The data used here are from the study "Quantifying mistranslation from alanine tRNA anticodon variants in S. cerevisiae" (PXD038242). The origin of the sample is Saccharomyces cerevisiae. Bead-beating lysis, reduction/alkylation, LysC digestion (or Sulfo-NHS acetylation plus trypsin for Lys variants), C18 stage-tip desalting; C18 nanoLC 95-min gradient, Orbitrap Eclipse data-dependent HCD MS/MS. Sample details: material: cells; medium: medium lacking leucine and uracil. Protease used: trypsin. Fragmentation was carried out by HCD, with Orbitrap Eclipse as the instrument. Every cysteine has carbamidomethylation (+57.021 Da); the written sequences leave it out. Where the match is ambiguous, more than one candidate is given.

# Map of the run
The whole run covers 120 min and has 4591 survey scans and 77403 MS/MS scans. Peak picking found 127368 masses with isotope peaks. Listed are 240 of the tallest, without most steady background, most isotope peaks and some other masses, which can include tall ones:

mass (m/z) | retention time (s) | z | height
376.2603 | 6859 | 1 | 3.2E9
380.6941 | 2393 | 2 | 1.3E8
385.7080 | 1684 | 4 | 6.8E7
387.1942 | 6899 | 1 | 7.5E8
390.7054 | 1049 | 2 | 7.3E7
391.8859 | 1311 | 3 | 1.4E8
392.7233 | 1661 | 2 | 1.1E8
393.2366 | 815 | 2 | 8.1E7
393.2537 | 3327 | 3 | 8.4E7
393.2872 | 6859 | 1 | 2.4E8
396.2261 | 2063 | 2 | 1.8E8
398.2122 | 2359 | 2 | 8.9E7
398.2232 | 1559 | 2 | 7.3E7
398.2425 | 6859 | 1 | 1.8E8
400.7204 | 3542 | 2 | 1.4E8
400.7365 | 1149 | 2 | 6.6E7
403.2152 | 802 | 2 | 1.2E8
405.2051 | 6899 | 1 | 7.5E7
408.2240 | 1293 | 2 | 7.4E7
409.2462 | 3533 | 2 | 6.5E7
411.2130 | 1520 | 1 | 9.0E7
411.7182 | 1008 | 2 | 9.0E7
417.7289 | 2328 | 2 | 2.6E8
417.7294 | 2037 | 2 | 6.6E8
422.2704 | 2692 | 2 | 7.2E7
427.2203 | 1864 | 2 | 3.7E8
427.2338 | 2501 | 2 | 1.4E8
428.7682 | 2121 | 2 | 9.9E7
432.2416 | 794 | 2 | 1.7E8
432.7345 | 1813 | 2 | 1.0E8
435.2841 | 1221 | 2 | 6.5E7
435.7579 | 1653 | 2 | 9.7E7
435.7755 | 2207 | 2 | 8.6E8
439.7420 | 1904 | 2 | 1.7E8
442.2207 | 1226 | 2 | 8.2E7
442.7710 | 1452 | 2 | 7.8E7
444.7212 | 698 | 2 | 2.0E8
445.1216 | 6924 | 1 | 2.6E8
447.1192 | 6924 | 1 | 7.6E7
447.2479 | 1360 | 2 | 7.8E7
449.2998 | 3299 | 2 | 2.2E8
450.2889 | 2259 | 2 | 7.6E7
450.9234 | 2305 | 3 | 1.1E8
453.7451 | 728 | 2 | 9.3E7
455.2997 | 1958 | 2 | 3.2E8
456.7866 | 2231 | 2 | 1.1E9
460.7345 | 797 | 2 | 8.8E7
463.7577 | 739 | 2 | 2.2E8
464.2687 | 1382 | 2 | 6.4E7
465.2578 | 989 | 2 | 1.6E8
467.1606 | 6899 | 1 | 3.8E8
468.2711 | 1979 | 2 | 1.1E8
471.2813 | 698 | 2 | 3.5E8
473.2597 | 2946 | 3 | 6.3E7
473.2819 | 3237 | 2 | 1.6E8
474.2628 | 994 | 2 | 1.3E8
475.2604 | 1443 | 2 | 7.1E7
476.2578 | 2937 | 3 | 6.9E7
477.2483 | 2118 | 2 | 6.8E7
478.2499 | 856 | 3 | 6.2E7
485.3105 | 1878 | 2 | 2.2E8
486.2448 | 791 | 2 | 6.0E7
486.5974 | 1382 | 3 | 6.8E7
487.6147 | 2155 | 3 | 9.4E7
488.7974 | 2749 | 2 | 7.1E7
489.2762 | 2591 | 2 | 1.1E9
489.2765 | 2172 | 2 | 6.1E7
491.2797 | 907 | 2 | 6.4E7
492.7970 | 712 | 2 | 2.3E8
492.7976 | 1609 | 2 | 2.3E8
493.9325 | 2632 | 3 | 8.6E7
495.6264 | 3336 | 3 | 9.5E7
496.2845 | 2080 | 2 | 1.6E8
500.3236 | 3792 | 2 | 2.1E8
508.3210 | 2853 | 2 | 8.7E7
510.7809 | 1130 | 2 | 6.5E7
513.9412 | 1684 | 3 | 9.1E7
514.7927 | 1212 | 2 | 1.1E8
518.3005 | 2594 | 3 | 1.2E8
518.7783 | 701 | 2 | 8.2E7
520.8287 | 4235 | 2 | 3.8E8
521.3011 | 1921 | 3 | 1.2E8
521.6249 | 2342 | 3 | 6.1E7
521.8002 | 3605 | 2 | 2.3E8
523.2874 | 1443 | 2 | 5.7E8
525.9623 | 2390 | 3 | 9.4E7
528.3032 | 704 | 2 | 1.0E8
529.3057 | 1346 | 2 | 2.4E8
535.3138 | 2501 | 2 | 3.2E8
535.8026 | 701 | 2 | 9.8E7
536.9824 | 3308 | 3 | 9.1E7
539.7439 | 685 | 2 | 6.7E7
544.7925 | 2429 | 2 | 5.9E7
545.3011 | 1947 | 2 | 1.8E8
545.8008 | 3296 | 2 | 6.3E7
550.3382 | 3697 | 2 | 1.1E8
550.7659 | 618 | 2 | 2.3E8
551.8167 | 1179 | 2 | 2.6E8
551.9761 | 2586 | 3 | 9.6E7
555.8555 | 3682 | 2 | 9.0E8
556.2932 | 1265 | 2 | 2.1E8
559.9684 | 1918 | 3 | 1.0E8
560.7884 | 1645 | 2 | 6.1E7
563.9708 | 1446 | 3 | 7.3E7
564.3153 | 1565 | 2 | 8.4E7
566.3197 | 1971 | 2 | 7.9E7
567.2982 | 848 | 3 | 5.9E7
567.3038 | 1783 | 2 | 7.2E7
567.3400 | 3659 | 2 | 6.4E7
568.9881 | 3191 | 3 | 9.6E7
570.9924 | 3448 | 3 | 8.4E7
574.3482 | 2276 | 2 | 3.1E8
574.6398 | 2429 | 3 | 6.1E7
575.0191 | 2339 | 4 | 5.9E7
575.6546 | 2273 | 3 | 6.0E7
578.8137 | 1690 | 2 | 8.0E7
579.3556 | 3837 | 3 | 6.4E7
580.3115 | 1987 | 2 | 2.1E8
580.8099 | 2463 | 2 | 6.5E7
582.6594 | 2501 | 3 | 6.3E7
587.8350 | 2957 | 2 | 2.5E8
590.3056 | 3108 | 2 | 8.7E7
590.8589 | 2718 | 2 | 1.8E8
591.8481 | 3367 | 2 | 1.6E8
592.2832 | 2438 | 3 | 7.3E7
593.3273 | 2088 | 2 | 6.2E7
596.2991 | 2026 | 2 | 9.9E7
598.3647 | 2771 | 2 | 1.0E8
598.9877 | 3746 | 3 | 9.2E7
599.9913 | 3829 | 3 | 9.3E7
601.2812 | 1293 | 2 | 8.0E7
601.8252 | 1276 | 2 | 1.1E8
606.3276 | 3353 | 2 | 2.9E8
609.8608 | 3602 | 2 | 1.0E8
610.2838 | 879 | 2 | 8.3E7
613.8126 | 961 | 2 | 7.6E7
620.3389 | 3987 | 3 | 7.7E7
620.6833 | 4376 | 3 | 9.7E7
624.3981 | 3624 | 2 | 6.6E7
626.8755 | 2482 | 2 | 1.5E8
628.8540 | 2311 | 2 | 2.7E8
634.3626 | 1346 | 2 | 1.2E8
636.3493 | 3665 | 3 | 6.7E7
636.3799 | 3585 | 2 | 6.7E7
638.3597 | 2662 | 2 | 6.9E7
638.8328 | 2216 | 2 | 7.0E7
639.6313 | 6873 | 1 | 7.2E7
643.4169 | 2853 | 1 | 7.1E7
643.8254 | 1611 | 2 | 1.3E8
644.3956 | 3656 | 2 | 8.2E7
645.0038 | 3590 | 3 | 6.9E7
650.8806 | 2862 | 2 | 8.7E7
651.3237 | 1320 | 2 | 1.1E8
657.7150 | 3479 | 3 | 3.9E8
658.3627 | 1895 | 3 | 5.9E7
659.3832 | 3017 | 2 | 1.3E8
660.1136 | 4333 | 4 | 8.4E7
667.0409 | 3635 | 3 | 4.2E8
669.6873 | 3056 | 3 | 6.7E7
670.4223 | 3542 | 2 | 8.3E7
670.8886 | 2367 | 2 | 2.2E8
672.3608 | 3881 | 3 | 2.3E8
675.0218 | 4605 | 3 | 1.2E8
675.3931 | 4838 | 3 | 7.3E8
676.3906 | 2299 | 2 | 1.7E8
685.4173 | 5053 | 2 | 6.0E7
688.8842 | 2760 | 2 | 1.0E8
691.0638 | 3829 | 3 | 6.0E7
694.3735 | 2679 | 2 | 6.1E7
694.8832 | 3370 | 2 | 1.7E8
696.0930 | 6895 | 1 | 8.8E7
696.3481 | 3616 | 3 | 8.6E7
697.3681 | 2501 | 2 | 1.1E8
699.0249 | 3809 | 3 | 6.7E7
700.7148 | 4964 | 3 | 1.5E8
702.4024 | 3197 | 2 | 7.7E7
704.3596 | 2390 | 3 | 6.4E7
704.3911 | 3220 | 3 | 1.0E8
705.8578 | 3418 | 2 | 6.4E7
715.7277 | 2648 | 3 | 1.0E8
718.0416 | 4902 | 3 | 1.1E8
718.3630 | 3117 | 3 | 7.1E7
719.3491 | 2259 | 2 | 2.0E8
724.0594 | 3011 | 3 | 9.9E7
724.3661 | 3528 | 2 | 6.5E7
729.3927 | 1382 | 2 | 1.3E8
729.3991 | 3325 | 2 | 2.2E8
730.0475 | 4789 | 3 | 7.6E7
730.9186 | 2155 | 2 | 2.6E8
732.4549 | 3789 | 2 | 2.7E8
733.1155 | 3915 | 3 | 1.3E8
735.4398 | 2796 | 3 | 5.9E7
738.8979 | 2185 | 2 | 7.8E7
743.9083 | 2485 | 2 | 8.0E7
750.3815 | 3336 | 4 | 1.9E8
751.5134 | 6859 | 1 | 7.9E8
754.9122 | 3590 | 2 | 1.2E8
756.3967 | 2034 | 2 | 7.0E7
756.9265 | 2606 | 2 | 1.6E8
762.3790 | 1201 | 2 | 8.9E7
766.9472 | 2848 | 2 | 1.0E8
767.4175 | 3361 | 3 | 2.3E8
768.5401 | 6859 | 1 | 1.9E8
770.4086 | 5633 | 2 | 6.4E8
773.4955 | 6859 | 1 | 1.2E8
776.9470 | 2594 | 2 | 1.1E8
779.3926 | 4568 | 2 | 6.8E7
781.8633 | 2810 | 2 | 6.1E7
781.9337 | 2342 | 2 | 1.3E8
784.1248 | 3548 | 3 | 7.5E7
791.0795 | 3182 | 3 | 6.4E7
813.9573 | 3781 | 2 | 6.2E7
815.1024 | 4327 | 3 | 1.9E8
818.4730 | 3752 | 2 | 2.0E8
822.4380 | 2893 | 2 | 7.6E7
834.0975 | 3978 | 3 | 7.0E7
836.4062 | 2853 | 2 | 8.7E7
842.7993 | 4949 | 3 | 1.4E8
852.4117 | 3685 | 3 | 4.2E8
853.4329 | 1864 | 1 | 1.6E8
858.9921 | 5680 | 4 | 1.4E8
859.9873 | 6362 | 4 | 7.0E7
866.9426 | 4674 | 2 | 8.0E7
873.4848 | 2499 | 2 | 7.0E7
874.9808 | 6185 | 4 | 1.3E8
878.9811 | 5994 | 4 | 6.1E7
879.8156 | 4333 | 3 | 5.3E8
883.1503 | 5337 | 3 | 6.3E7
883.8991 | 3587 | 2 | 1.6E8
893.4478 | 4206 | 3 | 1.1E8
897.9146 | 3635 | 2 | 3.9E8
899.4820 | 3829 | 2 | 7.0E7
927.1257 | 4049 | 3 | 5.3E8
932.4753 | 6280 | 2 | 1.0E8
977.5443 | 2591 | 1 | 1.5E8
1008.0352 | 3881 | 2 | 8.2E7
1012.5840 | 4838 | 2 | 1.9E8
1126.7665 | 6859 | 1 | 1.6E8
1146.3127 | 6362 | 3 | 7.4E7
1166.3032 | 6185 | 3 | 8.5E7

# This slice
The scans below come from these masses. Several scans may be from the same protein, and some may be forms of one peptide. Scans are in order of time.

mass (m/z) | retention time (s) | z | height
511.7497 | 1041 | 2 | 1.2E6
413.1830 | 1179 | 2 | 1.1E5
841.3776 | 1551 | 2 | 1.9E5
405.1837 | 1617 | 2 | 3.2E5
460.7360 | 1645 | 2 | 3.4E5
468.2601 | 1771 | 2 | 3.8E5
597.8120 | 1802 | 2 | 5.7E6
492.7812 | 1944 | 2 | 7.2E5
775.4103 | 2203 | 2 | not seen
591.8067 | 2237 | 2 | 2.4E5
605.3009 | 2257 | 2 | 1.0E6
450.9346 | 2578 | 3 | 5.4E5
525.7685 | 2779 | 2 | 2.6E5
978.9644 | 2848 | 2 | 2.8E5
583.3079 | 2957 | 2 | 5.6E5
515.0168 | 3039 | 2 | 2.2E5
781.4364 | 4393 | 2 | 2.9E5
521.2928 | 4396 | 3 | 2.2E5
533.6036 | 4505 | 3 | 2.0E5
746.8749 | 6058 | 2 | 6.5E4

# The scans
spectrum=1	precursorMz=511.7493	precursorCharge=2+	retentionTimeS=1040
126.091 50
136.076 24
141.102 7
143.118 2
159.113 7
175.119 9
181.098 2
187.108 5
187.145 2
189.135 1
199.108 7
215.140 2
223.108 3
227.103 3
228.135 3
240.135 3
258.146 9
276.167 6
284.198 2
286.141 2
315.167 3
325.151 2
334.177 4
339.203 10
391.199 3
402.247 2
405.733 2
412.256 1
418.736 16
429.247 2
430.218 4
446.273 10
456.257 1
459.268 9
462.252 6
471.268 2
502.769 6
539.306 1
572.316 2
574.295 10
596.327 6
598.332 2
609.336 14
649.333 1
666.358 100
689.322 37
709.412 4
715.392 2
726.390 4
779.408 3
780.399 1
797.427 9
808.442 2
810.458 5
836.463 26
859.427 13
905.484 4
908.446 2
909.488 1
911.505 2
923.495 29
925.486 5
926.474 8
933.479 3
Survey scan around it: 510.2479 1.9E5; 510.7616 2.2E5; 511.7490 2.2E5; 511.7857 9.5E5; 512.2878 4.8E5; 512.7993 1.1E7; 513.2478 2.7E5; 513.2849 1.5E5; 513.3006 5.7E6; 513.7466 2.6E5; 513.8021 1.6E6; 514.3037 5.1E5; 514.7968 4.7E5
Assigned peaks:
126.09,imm. K(ac)-NH3
136.08,imm. Y
143.12,imm. K(ac)
175.12,y1+
334.18,b2+
402.25,y3+
430.22,y7++
459.27,y4+
574.30,y5+
689.32,y6+
859.43,y7+
Possible sequences:
#1 YK[Acetyl]DDGNLR (0.99)
From: Calcium permeable stress-gated cation channel 1 (CSC1, Q06538)

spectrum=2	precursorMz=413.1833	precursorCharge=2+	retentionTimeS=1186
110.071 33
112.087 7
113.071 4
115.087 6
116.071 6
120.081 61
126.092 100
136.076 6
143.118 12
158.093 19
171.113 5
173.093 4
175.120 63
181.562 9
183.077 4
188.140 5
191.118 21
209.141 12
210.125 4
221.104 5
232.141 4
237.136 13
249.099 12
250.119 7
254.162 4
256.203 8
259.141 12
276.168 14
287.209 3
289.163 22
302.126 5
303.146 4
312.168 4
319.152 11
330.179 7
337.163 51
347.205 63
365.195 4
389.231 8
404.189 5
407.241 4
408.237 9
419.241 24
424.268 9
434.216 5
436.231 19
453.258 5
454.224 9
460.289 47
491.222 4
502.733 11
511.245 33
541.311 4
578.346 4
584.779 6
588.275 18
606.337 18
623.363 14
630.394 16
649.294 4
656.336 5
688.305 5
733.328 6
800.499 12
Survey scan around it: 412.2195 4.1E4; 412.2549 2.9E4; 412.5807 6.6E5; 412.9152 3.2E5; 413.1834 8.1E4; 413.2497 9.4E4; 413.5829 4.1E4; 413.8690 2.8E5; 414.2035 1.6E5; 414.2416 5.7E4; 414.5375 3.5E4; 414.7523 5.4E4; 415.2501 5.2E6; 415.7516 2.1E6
Assigned peaks:
112.09,imm. R-NH3
120.08,imm. F
158.09,y1-NH3+
175.12,y1+
419.24,y3+
Possible sequences:
#1 M[Oxidation]GSDPFR (0.80)
From: Elongation factor G, mitochondrial (MEF1, P25039), if the peptide is right

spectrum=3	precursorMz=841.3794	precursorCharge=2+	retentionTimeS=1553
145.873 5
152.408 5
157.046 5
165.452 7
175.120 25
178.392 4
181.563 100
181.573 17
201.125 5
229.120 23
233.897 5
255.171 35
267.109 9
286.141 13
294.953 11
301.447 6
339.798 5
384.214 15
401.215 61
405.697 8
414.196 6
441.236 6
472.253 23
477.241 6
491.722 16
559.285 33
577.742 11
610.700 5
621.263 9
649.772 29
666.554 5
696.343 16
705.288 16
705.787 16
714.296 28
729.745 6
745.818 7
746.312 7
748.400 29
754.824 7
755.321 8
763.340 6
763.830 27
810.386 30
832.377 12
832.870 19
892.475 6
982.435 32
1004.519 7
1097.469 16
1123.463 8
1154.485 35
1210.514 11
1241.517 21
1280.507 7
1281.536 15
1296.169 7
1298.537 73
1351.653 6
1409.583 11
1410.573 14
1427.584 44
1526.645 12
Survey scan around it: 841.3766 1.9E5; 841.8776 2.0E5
Assigned peaks:
175.12,y1+
201.13,internal VE-CO
229.12,internal VE
255.17,b2+
286.14,internal VEG
384.21,b3+
401.22,y3+
441.24,b4+
472.25,y4+
491.72,y9++
559.29,y5+
577.74,y11++
621.26,y12++
649.77,y13++
696.34,y6+
705.29,y14-H2O++
705.79,y14-NH3++
714.30,y14++
754.82,y15-H2O++
755.32,y15-NH3++
763.83,y15++
810.39,y7+
832.38,prec-H2O++
832.87,prec-NH3++
982.44,y9+
1097.47,y10+
1123.46,b11+
1154.49,y11+
1241.52,y12+
1281.54,b13+
1298.54,y13+
1409.58,y14-H2O+
1427.58,y14+
1526.65,y15+
Possible sequences:
#1 [Acetyl]-IVEGSGDGDNHSAPER (0.75)
From: Calcium permeable stress-gated cation channel 1 (CSC1, Q06538), if the peptide is right

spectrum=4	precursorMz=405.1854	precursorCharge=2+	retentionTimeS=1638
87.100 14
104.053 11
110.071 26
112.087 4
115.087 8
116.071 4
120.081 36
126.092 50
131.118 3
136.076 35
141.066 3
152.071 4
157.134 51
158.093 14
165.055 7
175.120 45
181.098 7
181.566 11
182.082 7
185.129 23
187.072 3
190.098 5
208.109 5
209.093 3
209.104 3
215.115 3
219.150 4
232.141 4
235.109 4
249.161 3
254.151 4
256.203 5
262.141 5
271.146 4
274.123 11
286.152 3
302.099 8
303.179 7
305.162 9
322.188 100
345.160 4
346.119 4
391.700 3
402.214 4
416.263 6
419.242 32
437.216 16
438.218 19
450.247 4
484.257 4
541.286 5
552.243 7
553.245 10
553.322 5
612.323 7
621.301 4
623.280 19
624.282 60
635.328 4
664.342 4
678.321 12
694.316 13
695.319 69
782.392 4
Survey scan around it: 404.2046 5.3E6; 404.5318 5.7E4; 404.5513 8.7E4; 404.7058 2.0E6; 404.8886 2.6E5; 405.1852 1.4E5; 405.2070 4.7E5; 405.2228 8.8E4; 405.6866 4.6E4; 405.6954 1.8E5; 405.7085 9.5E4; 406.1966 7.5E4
Assigned peaks:
104.05,imm. M
112.09,imm. R-NH3
120.08,imm. F
158.09,y1-NH3+
175.12,y1+
305.16,y2-NH3+
322.19,y2+
402.21,y3-NH3+
419.24,y3+
621.30,y5+
678.32,y6+
Possible sequences:
#1 MGSDPFR (0.95)
From: Elongation factor G, mitochondrial (MEF1, P25039)
Probably co-isolated: LAADDFR/2 at m/z 404.21, with b2+ 185.13, y3+ 437.22, y4+ 552.24, y5+ 623.28, y6+ 694.32

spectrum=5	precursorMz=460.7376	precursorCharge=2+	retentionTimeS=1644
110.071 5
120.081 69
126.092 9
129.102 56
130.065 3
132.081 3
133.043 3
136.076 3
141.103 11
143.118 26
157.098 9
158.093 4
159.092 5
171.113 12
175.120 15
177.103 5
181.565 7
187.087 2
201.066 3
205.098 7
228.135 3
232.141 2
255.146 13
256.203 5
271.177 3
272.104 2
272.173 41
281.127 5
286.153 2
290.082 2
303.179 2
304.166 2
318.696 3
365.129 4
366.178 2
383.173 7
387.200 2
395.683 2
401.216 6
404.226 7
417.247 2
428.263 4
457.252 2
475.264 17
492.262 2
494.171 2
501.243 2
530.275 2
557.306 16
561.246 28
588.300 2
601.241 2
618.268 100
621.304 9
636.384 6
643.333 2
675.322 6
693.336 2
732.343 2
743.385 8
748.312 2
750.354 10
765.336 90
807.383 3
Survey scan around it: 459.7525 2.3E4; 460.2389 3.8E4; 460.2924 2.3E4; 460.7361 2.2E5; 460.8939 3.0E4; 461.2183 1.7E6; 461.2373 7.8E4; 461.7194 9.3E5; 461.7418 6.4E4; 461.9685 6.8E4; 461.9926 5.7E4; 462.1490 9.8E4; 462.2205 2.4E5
Assigned peaks:
136.08,imm. Y
143.12,a2+
158.09,y1-NH3+
159.09,imm. W
171.11,b2+
175.12,y1+
255.15,y2-NH3+
272.17,y2+
395.68,y6-NH3++
401.22,y3+
732.34,y5-H2O+
750.35,y5+
807.38,y6+
Possible sequences:
#1 LGYWEPR (0.95)
From: Dipeptidyl aminopeptidase A (STE13, P33894)

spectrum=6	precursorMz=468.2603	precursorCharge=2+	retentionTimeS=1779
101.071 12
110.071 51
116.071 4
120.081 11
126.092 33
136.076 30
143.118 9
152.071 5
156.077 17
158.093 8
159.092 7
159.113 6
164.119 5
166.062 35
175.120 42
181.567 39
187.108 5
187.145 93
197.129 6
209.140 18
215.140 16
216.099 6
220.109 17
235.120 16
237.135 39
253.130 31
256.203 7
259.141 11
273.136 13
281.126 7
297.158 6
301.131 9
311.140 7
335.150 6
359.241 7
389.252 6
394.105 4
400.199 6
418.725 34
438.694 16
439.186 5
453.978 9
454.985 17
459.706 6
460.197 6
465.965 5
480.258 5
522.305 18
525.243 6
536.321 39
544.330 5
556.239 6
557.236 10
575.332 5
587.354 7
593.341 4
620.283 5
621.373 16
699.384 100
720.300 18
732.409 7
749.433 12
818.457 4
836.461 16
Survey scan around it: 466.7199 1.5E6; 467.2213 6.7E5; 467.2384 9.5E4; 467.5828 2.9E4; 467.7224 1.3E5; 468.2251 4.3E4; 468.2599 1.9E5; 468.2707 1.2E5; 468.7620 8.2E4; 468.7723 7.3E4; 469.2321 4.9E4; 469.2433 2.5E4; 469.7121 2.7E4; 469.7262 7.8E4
Assigned peaks:
110.07,imm. H
120.08,imm. F
136.08,imm. Y
158.09,y1-NH3+
175.12,y1+
209.14,a2+
237.14,b2+
259.14,y2-NH3+
389.25,y3+
400.20,b3+
418.73,y6++
536.32,y4+
699.38,y5+
Possible sequences:
#1 VHYFITR (0.99)
From: Calcium permeable stress-gated cation channel 1 (CSC1, Q06538)

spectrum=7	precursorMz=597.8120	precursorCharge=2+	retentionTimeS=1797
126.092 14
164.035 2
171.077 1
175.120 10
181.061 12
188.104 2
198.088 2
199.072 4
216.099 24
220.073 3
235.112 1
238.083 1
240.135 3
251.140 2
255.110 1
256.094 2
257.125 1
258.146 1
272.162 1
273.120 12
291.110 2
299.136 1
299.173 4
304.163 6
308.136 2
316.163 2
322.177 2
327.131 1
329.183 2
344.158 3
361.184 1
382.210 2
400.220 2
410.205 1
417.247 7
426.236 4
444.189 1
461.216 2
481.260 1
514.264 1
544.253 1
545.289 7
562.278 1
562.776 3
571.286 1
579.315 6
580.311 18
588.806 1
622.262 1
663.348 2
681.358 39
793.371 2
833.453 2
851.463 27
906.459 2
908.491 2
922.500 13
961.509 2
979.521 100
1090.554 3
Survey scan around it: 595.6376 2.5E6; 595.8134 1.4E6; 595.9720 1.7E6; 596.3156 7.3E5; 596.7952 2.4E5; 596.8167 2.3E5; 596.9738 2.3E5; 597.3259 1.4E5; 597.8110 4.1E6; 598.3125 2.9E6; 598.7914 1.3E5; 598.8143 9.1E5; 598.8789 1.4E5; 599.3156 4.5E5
Assigned peaks:
126.09,imm. K(ac)-NH3
175.12,y1+
188.10,a2+
198.09,b2-H2O+
199.07,b2-NH3+
216.10,b2+
255.11,b3-H2O+
256.09,b3-NH3+
257.13,internal QGA
272.16,internal K[Acetyl]T
273.12,b3+
299.17,internal GAK[Acetyl]
304.16,y2+
316.16,a4+
327.13,b4-NH3+
344.16,b4+
400.22,y3-NH3+
417.25,y3+
426.24,y6++
481.26,y8-H2O++
514.26,b5+
545.29,y9-H2O++
580.31,y4+
588.81,prec-H2O++
663.35,y5-H2O+
681.36,y5+
833.45,y6-H2O+
851.46,y6+
922.50,y7+
961.51,y8-H2O+
979.52,y8+
1090.55,y9-NH3+
Possible sequences:
#1 SQGAK[Acetyl]TYLER (0.99)
From: Proteasome subunit alpha type-6 (PRE5, P40302)

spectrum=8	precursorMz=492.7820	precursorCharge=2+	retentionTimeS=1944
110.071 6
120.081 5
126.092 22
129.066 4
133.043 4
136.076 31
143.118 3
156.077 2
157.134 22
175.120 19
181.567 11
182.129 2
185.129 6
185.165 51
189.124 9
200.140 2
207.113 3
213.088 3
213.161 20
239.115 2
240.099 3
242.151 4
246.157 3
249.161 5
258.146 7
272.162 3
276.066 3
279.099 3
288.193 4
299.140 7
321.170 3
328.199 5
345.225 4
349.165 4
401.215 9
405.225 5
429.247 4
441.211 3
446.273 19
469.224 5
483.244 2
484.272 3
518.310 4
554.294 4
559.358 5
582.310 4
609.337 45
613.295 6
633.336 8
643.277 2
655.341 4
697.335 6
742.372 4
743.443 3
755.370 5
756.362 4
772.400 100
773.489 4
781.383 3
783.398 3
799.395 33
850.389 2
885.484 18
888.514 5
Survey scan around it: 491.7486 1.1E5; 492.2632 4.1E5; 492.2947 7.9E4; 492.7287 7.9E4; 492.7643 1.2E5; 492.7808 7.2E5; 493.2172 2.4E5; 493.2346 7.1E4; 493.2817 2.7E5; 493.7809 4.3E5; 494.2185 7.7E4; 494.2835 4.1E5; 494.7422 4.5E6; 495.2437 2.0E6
Assigned peaks:
126.09,imm. K(ac)-NH3
136.08,imm. Y
143.12,imm. K(ac)
175.12,y1+
185.17,a2+
213.16,b2+
272.16,internal TK[Acetyl]
328.20,y2-NH3+
345.23,y2+
429.25,y3-NH3+
446.27,y3+
484.27,prec-NH3++
609.34,y4+
755.37,y5-NH3+
772.40,y5+
885.48,y6+
Possible sequences:
#1 VLYYTK[Acetyl]R (0.98)
From: Elongation factor G, mitochondrial (MEF1, P25039)

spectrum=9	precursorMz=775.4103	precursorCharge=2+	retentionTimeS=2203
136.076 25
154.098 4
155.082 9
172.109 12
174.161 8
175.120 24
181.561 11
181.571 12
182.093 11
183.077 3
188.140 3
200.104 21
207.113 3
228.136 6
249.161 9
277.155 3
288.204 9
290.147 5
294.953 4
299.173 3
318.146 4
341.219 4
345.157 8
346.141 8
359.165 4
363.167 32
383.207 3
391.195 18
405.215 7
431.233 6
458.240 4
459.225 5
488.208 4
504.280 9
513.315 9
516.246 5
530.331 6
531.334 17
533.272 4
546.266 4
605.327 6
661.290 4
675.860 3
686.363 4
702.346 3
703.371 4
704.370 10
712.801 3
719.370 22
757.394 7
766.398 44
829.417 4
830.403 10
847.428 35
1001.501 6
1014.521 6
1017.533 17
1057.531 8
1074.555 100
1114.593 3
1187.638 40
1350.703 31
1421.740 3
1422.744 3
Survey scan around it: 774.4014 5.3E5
Assigned peaks:
136.08,imm. Y
172.11,a2+
175.12,y1+
182.09,b2-H2O+
183.08,b2-NH3+
200.10,b2+
228.14,internal GK[Acetyl]
249.16,internal YL-CO
277.16,internal YL
290.15,y2+
299.17,internal K[Acetyl]Q
341.22,internal LGK[Acetyl]
345.16,b3-H2O+
346.14,b3-NH3+
363.17,b3+
391.20,y3+
405.22,internal AYLG
458.24,b4-H2O+
459.23,b4-NH3+
504.28,y4+
516.25,b5-NH3+
533.27,b5+
605.33,y5+
675.86,y11++
702.35,y6-NH3+
719.37,y6+
766.40,prec-H2O++
829.42,y7-H2O+
830.40,y7-NH3+
847.43,y7+
1017.53,y8+
1057.53,y9-NH3+
1074.56,y9+
1187.64,y10+
1350.70,y11+
1421.74,y12+
1422.74,y12+ isotope
Possible sequences:
#1 QAYLGK[Acetyl]QNTITDR (0.90)
From: Calcium permeable stress-gated cation channel 1 (CSC1, Q06538)

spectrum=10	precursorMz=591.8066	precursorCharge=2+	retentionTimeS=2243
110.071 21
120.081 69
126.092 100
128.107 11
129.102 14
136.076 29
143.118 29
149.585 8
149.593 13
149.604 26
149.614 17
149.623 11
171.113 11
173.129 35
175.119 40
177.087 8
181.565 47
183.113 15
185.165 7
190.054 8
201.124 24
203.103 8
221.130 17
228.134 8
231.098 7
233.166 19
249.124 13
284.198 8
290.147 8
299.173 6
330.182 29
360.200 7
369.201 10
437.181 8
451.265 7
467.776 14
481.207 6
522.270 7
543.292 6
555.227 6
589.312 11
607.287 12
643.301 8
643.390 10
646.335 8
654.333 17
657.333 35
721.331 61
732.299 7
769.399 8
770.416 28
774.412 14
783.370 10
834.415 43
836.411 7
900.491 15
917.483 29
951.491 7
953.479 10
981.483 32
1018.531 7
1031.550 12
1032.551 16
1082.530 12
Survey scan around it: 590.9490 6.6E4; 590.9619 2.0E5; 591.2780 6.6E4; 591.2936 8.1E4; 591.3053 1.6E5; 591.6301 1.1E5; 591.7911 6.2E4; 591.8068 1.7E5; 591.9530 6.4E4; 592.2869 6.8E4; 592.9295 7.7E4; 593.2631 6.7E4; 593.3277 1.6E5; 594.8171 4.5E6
Assigned peaks:
120.08,imm. F
126.09,imm. K(ac)-NH3
143.12,imm. K(ac)
173.13,a2+
175.12,y1+
183.11,b2-H2O+
201.12,b2+
290.15,y2+
330.18,b3-H2O+
437.18,y3+
543.29,y4-CH4SO+
607.29,y4+
657.33,y5-CH4SO+
721.33,y5+
770.42,y6-CH4SO+
834.42,y6+
917.48,y7-CH4SO+
981.48,y7+
1018.53,y8-CH4SO+
1082.53,y8+
Possible sequences:
#1 VTFINK[Acetyl]M[Oxidation]DR selected as M+1 (0.99)
From: Elongation factor G, mitochondrial (MEF1, P25039)

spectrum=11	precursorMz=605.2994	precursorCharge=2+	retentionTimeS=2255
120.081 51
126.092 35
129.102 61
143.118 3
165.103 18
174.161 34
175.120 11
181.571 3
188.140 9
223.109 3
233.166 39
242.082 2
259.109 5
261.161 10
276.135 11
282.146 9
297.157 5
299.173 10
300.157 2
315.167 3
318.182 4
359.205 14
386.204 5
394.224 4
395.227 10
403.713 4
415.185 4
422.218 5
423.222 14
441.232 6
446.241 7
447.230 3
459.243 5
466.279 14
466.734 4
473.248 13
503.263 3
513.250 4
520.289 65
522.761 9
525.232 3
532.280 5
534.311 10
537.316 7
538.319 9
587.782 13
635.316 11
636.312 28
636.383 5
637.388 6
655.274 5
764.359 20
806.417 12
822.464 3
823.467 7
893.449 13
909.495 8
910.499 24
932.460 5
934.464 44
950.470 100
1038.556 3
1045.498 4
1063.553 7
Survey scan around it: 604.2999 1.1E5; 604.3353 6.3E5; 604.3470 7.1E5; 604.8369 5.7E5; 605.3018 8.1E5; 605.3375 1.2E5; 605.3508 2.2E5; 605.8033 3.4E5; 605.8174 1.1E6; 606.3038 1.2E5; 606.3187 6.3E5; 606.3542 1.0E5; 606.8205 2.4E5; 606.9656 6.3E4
Assigned peaks:
120.08,imm. F
126.09,imm. K(ac)-NH3
143.12,imm. K(ac)
175.12,y1+
259.11,b2-NH3+
276.14,b2+
415.19,internal K[Acetyl]ED
446.24,b3+
503.26,y4-NH3+
520.29,y4+
522.76,y8-H2O++
635.32,y5+
764.36,y6+
934.46,y7+
1045.50,y8-NH3+
Possible sequences:
#1 FQK[Acetyl]EDPTFR (0.99)
From: Elongation factor G, mitochondrial (MEF1, P25039)

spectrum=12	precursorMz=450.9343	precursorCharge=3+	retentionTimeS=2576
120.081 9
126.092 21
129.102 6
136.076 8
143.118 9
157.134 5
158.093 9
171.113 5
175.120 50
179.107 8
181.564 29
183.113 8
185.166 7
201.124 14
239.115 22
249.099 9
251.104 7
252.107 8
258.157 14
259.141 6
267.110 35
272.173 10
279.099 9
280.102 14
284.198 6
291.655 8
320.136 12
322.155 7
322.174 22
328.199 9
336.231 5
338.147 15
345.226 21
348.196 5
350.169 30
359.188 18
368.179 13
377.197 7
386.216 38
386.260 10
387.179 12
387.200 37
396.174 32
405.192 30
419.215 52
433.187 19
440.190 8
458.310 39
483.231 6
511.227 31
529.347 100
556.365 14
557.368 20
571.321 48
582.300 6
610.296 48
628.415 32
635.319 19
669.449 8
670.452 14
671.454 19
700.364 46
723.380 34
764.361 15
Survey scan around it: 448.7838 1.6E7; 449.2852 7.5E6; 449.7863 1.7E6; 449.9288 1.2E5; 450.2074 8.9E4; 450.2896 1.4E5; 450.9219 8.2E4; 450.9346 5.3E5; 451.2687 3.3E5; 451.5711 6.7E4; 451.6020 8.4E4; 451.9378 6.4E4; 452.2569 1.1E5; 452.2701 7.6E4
Assigned peaks:
126.09,imm. K(ac)-NH3
143.12,imm. K(ac)
158.09,y1-NH3+
175.12,y1+
284.20,internal AVL
328.20,y2-NH3+
345.23,y2+
440.19,b4+
458.31,y3+
483.23,a5+
511.23,b5+
529.35,y4+
582.30,a6+
610.30,b6+
628.42,y5+
723.38,b7+
Possible sequences:
#1 SNTHAVLVALK[Acetyl]R (0.99)
From: Proteasome subunit alpha type-6 (PRE5, P40302)

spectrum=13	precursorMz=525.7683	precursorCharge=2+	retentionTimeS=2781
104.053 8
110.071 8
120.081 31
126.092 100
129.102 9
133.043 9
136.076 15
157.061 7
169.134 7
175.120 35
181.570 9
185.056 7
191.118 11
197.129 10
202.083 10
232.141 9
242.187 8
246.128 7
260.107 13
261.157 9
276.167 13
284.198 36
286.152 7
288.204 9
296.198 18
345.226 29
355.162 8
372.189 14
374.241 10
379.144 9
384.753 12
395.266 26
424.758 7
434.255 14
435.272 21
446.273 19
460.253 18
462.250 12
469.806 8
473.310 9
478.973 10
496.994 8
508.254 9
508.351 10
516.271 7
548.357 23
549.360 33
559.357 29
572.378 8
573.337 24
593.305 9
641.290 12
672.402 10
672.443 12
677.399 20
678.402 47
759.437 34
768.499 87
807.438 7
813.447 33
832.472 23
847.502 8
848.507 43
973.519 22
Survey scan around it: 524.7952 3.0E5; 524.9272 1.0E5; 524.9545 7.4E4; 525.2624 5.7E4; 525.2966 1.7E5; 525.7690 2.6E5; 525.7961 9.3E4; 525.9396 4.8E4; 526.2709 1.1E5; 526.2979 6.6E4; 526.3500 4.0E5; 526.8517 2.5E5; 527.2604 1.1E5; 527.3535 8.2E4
Assigned peaks:
104.05,imm. M
175.12,y1+
288.20,y2+
345.23,y3+
460.25,y4+
573.34,y5+
Possible sequences:
#1 M[Oxidation]SKDIDGIR (0.80)
From: Adrenodoxin homolog, mitochondrial (YAH1, Q12184), if the peptide is right

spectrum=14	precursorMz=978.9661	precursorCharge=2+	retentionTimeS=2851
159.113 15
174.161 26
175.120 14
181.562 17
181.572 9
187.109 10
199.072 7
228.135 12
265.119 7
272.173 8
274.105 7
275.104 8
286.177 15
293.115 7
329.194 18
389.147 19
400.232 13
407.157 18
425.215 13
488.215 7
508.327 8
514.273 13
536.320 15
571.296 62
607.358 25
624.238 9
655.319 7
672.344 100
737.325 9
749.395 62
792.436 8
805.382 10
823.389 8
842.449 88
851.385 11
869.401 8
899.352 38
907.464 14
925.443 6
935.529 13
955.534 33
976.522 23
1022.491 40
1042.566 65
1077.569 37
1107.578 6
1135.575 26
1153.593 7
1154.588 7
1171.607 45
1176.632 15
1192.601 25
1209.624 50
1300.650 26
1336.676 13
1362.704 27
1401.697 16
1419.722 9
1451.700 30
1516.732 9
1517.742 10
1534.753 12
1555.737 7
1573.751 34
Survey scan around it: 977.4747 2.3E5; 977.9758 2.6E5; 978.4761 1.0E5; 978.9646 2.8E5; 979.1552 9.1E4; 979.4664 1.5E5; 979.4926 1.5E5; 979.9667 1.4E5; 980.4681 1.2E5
Assigned peaks:
175.12,y1+
265.12,a2+
275.10,b2-H2O+
293.12,b2+
389.15,b3-H2O+
407.16,b3+
425.22,y3+
488.22,b4-H2O+
749.40,y6+
976.52,y8+
1077.57,y9+
1176.63,y10+
1336.68,y11+
1451.70,y12+
Possible sequences:
#1 EYNVDCVTGK[Acetyl]PQVSYR (0.99)
From: Elongation factor G, mitochondrial (MEF1, P25039)

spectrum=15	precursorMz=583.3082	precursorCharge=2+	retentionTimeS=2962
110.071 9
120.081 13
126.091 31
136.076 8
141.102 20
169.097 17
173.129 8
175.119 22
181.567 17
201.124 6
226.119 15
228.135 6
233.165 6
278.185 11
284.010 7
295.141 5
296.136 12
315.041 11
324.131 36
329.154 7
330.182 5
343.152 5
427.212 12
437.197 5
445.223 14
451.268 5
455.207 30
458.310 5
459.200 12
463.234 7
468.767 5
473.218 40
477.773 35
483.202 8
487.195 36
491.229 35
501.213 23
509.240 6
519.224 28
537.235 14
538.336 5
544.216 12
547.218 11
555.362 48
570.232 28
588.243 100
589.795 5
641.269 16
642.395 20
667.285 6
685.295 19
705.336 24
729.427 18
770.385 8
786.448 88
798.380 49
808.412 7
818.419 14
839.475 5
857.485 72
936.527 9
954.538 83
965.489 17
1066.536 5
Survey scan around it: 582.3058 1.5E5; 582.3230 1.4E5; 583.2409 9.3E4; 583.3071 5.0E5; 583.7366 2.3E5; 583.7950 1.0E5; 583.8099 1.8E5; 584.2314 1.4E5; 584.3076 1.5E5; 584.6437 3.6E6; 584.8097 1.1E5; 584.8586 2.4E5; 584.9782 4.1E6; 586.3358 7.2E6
Assigned peaks:
120.08,imm. F
126.09,imm. K(ac)-NH3
173.13,a2+
175.12,y1+
201.12,b2+
330.18,b3-H2O+
705.34,y5+
818.42,y6+
965.49,y7+
1066.54,y8+
Possible sequences:
#1 VTFINK[Acetyl]MDR (0.90)
From: Elongation factor G, mitochondrial (MEF1, P25039)

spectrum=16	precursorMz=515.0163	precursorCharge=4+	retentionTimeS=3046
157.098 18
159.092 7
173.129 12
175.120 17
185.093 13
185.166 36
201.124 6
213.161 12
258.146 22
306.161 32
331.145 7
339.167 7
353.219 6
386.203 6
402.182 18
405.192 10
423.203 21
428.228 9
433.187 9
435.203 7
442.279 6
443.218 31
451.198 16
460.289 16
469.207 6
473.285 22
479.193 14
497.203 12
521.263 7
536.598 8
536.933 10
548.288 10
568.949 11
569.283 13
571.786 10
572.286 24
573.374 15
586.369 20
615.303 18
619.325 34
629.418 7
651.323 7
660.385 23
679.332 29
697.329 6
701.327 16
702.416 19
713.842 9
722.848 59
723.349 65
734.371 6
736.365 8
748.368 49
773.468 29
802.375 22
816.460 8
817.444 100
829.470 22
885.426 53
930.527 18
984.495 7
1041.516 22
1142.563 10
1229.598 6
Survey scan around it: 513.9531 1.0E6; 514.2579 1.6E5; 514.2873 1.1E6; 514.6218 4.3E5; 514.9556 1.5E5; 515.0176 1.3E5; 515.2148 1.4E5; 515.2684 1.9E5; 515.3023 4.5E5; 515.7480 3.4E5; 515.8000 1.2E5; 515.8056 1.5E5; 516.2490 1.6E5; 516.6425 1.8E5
Assigned peaks: -
Possible sequences: not identified

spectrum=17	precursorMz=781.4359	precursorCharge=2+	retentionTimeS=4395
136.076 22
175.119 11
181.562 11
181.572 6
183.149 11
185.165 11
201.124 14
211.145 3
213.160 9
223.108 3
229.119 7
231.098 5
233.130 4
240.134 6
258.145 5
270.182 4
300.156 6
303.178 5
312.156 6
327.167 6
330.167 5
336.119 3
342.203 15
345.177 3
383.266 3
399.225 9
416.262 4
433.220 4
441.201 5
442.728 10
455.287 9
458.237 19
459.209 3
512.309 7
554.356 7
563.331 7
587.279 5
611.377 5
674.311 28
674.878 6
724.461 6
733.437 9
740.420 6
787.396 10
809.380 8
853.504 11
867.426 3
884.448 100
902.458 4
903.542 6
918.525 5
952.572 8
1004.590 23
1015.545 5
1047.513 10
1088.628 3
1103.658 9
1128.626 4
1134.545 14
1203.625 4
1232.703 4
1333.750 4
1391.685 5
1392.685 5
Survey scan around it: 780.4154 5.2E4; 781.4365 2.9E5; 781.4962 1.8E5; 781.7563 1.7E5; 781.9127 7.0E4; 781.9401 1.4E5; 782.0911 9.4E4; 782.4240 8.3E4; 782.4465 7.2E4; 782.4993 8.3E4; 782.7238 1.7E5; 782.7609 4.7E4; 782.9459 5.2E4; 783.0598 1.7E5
Assigned peaks:
175.12,y1+
201.12,a2+
229.12,b2+
303.18,y2+
312.16,b3-H2O+
330.17,b3+
416.26,y3+
441.20,b4-H2O+
459.21,b4+
563.33,y4+
733.44,y5+
903.54,y6+
1004.59,y7+
1103.66,y8+
1232.70,y9+
1333.75,y10+
Possible sequences:
#1 DITEVTK[Acetyl]K[Acetyl]FIQR (0.90)
From: Dipeptidyl aminopeptidase A (STE13, P33894)

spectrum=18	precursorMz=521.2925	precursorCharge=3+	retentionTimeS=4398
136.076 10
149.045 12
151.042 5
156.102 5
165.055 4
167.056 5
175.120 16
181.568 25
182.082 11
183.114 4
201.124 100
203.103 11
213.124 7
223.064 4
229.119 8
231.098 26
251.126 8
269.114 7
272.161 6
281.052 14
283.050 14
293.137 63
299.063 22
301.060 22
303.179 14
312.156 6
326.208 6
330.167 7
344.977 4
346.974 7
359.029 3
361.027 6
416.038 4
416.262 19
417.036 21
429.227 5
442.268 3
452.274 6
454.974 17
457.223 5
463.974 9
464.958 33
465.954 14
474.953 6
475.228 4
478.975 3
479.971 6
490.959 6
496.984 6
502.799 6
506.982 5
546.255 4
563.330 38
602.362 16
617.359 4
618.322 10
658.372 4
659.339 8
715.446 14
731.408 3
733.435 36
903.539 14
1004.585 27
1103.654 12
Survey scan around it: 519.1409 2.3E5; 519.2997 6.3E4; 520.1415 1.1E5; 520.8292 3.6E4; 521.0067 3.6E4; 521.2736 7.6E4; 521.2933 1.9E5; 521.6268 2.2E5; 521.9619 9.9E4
Same neutral mass as scan 17, at another charge and at about the same time. Shared peaks include that scan's y1+, y2+, y3+, y4+, y5+, y6+, y7+ and y8+.
Assigned peaks:
175.12,y1+
201.12,a2+
229.12,b2+
303.18,y2+
312.16,b3-H2O+
330.17,b3+
416.26,y3+
442.27,internal TK[Acetyl]K[Acetyl]
452.27,y6++
502.80,y7++
563.33,y4+
658.37,y10-H2O++
733.44,y5+
903.54,y6+
1004.59,y7+
1103.65,y8+
Possible sequences:
#1 DITEVTK[Acetyl]K[Acetyl]FIQR (0.90)
From: Dipeptidyl aminopeptidase A (STE13, P33894)

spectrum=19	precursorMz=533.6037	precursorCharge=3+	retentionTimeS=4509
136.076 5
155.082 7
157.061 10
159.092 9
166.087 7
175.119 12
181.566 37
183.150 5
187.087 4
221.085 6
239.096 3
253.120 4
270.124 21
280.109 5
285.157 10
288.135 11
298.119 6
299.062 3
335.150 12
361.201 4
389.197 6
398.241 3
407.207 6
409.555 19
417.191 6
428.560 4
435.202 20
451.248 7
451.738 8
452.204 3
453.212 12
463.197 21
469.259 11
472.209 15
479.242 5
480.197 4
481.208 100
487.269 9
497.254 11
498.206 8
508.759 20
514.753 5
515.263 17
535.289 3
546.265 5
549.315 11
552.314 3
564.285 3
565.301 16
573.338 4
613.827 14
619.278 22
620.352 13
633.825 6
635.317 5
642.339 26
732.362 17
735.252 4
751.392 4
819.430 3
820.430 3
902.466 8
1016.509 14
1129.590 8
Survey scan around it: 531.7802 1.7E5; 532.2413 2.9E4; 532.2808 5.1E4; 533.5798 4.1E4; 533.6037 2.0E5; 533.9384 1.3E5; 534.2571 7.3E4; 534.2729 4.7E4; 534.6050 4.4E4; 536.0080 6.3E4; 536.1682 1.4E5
Assigned peaks:
159.09,imm. W
175.12,y1+
288.14,a2+
298.12,b2-H2O+
335.15,y2+
398.24,internal LNK[Acetyl]
409.56,y9+++
428.56,y10+++
451.74,y6++
472.21,y3+
508.76,y7++
565.30,y8++
613.83,y9++
619.28,y4+
633.83,y10-NH3++
642.34,y10++
732.36,y5+
902.47,y6+
1016.51,y7+
1129.59,y8+
Possible sequences:
#1 EWGPLNK[Acetyl]LFHCR (0.99)
From: Calcium permeable stress-gated cation channel 1 (CSC1, Q06538)

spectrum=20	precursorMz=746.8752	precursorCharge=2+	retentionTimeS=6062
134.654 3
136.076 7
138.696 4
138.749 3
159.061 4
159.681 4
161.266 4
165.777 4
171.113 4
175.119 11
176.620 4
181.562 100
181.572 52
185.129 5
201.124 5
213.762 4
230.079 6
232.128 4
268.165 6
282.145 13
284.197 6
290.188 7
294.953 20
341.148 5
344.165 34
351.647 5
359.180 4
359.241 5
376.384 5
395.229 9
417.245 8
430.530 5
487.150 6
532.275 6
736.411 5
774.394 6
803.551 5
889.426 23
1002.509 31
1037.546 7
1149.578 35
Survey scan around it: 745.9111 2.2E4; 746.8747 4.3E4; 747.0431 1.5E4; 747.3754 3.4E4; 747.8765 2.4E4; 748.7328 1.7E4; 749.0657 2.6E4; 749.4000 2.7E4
Assigned peaks:
175.12,y1+
344.17,b2+
417.25,y3+
532.28,y4+
774.39,y6+
889.43,y7+
1002.51,y8+
1149.58,y9+
Possible sequences:
#1 [Acetyl]-MK[Acetyl]FIDELDIER (0.99)
From: Repressor of RNA polymerase III transcription MAF1 (MAF1, P41910)

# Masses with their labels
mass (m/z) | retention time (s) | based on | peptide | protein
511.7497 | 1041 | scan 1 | YK[Acetyl]DDGNLR | CSC1
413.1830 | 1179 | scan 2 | M[Oxidation]GSDPFR (uncertain) | MEF1, if the peptide is right
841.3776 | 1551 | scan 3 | [Acetyl]-IVEGSGDGDNHSAPER (uncertain) | CSC1, if the peptide is right
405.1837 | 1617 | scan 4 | MGSDPFR | MEF1
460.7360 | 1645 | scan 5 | LGYWEPR | STE13
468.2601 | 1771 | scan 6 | VHYFITR | CSC1
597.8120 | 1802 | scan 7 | SQGAK[Acetyl]TYLER | PRE5
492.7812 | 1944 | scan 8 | VLYYTK[Acetyl]R | MEF1
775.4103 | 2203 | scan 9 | QAYLGK[Acetyl]QNTITDR | CSC1
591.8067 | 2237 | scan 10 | VTFINK[Acetyl]M[Oxidation]DR selected as M+1 | MEF1
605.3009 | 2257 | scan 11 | FQK[Acetyl]EDPTFR | MEF1
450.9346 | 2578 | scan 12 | SNTHAVLVALK[Acetyl]R | PRE5
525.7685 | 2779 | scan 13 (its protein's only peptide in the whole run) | M[Oxidation]SKDIDGIR (uncertain) | YAH1, if the peptide is right (rests on one peptide)
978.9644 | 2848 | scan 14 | EYNVDCVTGK[Acetyl]PQVSYR | MEF1
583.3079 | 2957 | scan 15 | VTFINK[Acetyl]MDR | MEF1
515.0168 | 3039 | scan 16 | unassigned | -
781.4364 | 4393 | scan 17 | DITEVTK[Acetyl]K[Acetyl]FIQR | STE13
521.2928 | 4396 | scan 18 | DITEVTK[Acetyl]K[Acetyl]FIQR | STE13
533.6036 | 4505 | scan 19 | EWGPLNK[Acetyl]LFHCR | CSC1
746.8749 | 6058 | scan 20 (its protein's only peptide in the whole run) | [Acetyl]-MK[Acetyl]FIDELDIER | MAF1 (rests on one peptide)

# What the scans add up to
- Scans 1, 6, 9 and 19: 4 peptides of Calcium permeable stress-gated cation channel 1 (CSC1, Q06538). These scans cover residues 67-74, 212-224, 261-272 and 406-412 of its 782 residues. Scan 3 may belong here too.
- Scans 4, 8, 10, 11, 14 and 15: 5 peptides of Elongation factor G, mitochondrial (MEF1, P25039). These scans cover residues 90-96, 198-213, 493-501 and 531-546 of its 761 residues. Scan 2 may belong here too.
- Scans 5, 17 and 18: 2 peptides of Dipeptidyl aminopeptidase A (STE13, P33894). These scans cover residues 751-769 of its 931 residues.
- Scans 7 and 12: 2 peptides of Proteasome subunit alpha type-6 (PRE5, P40302). These scans cover residues 40-51 and 165-174 of its 234 residues.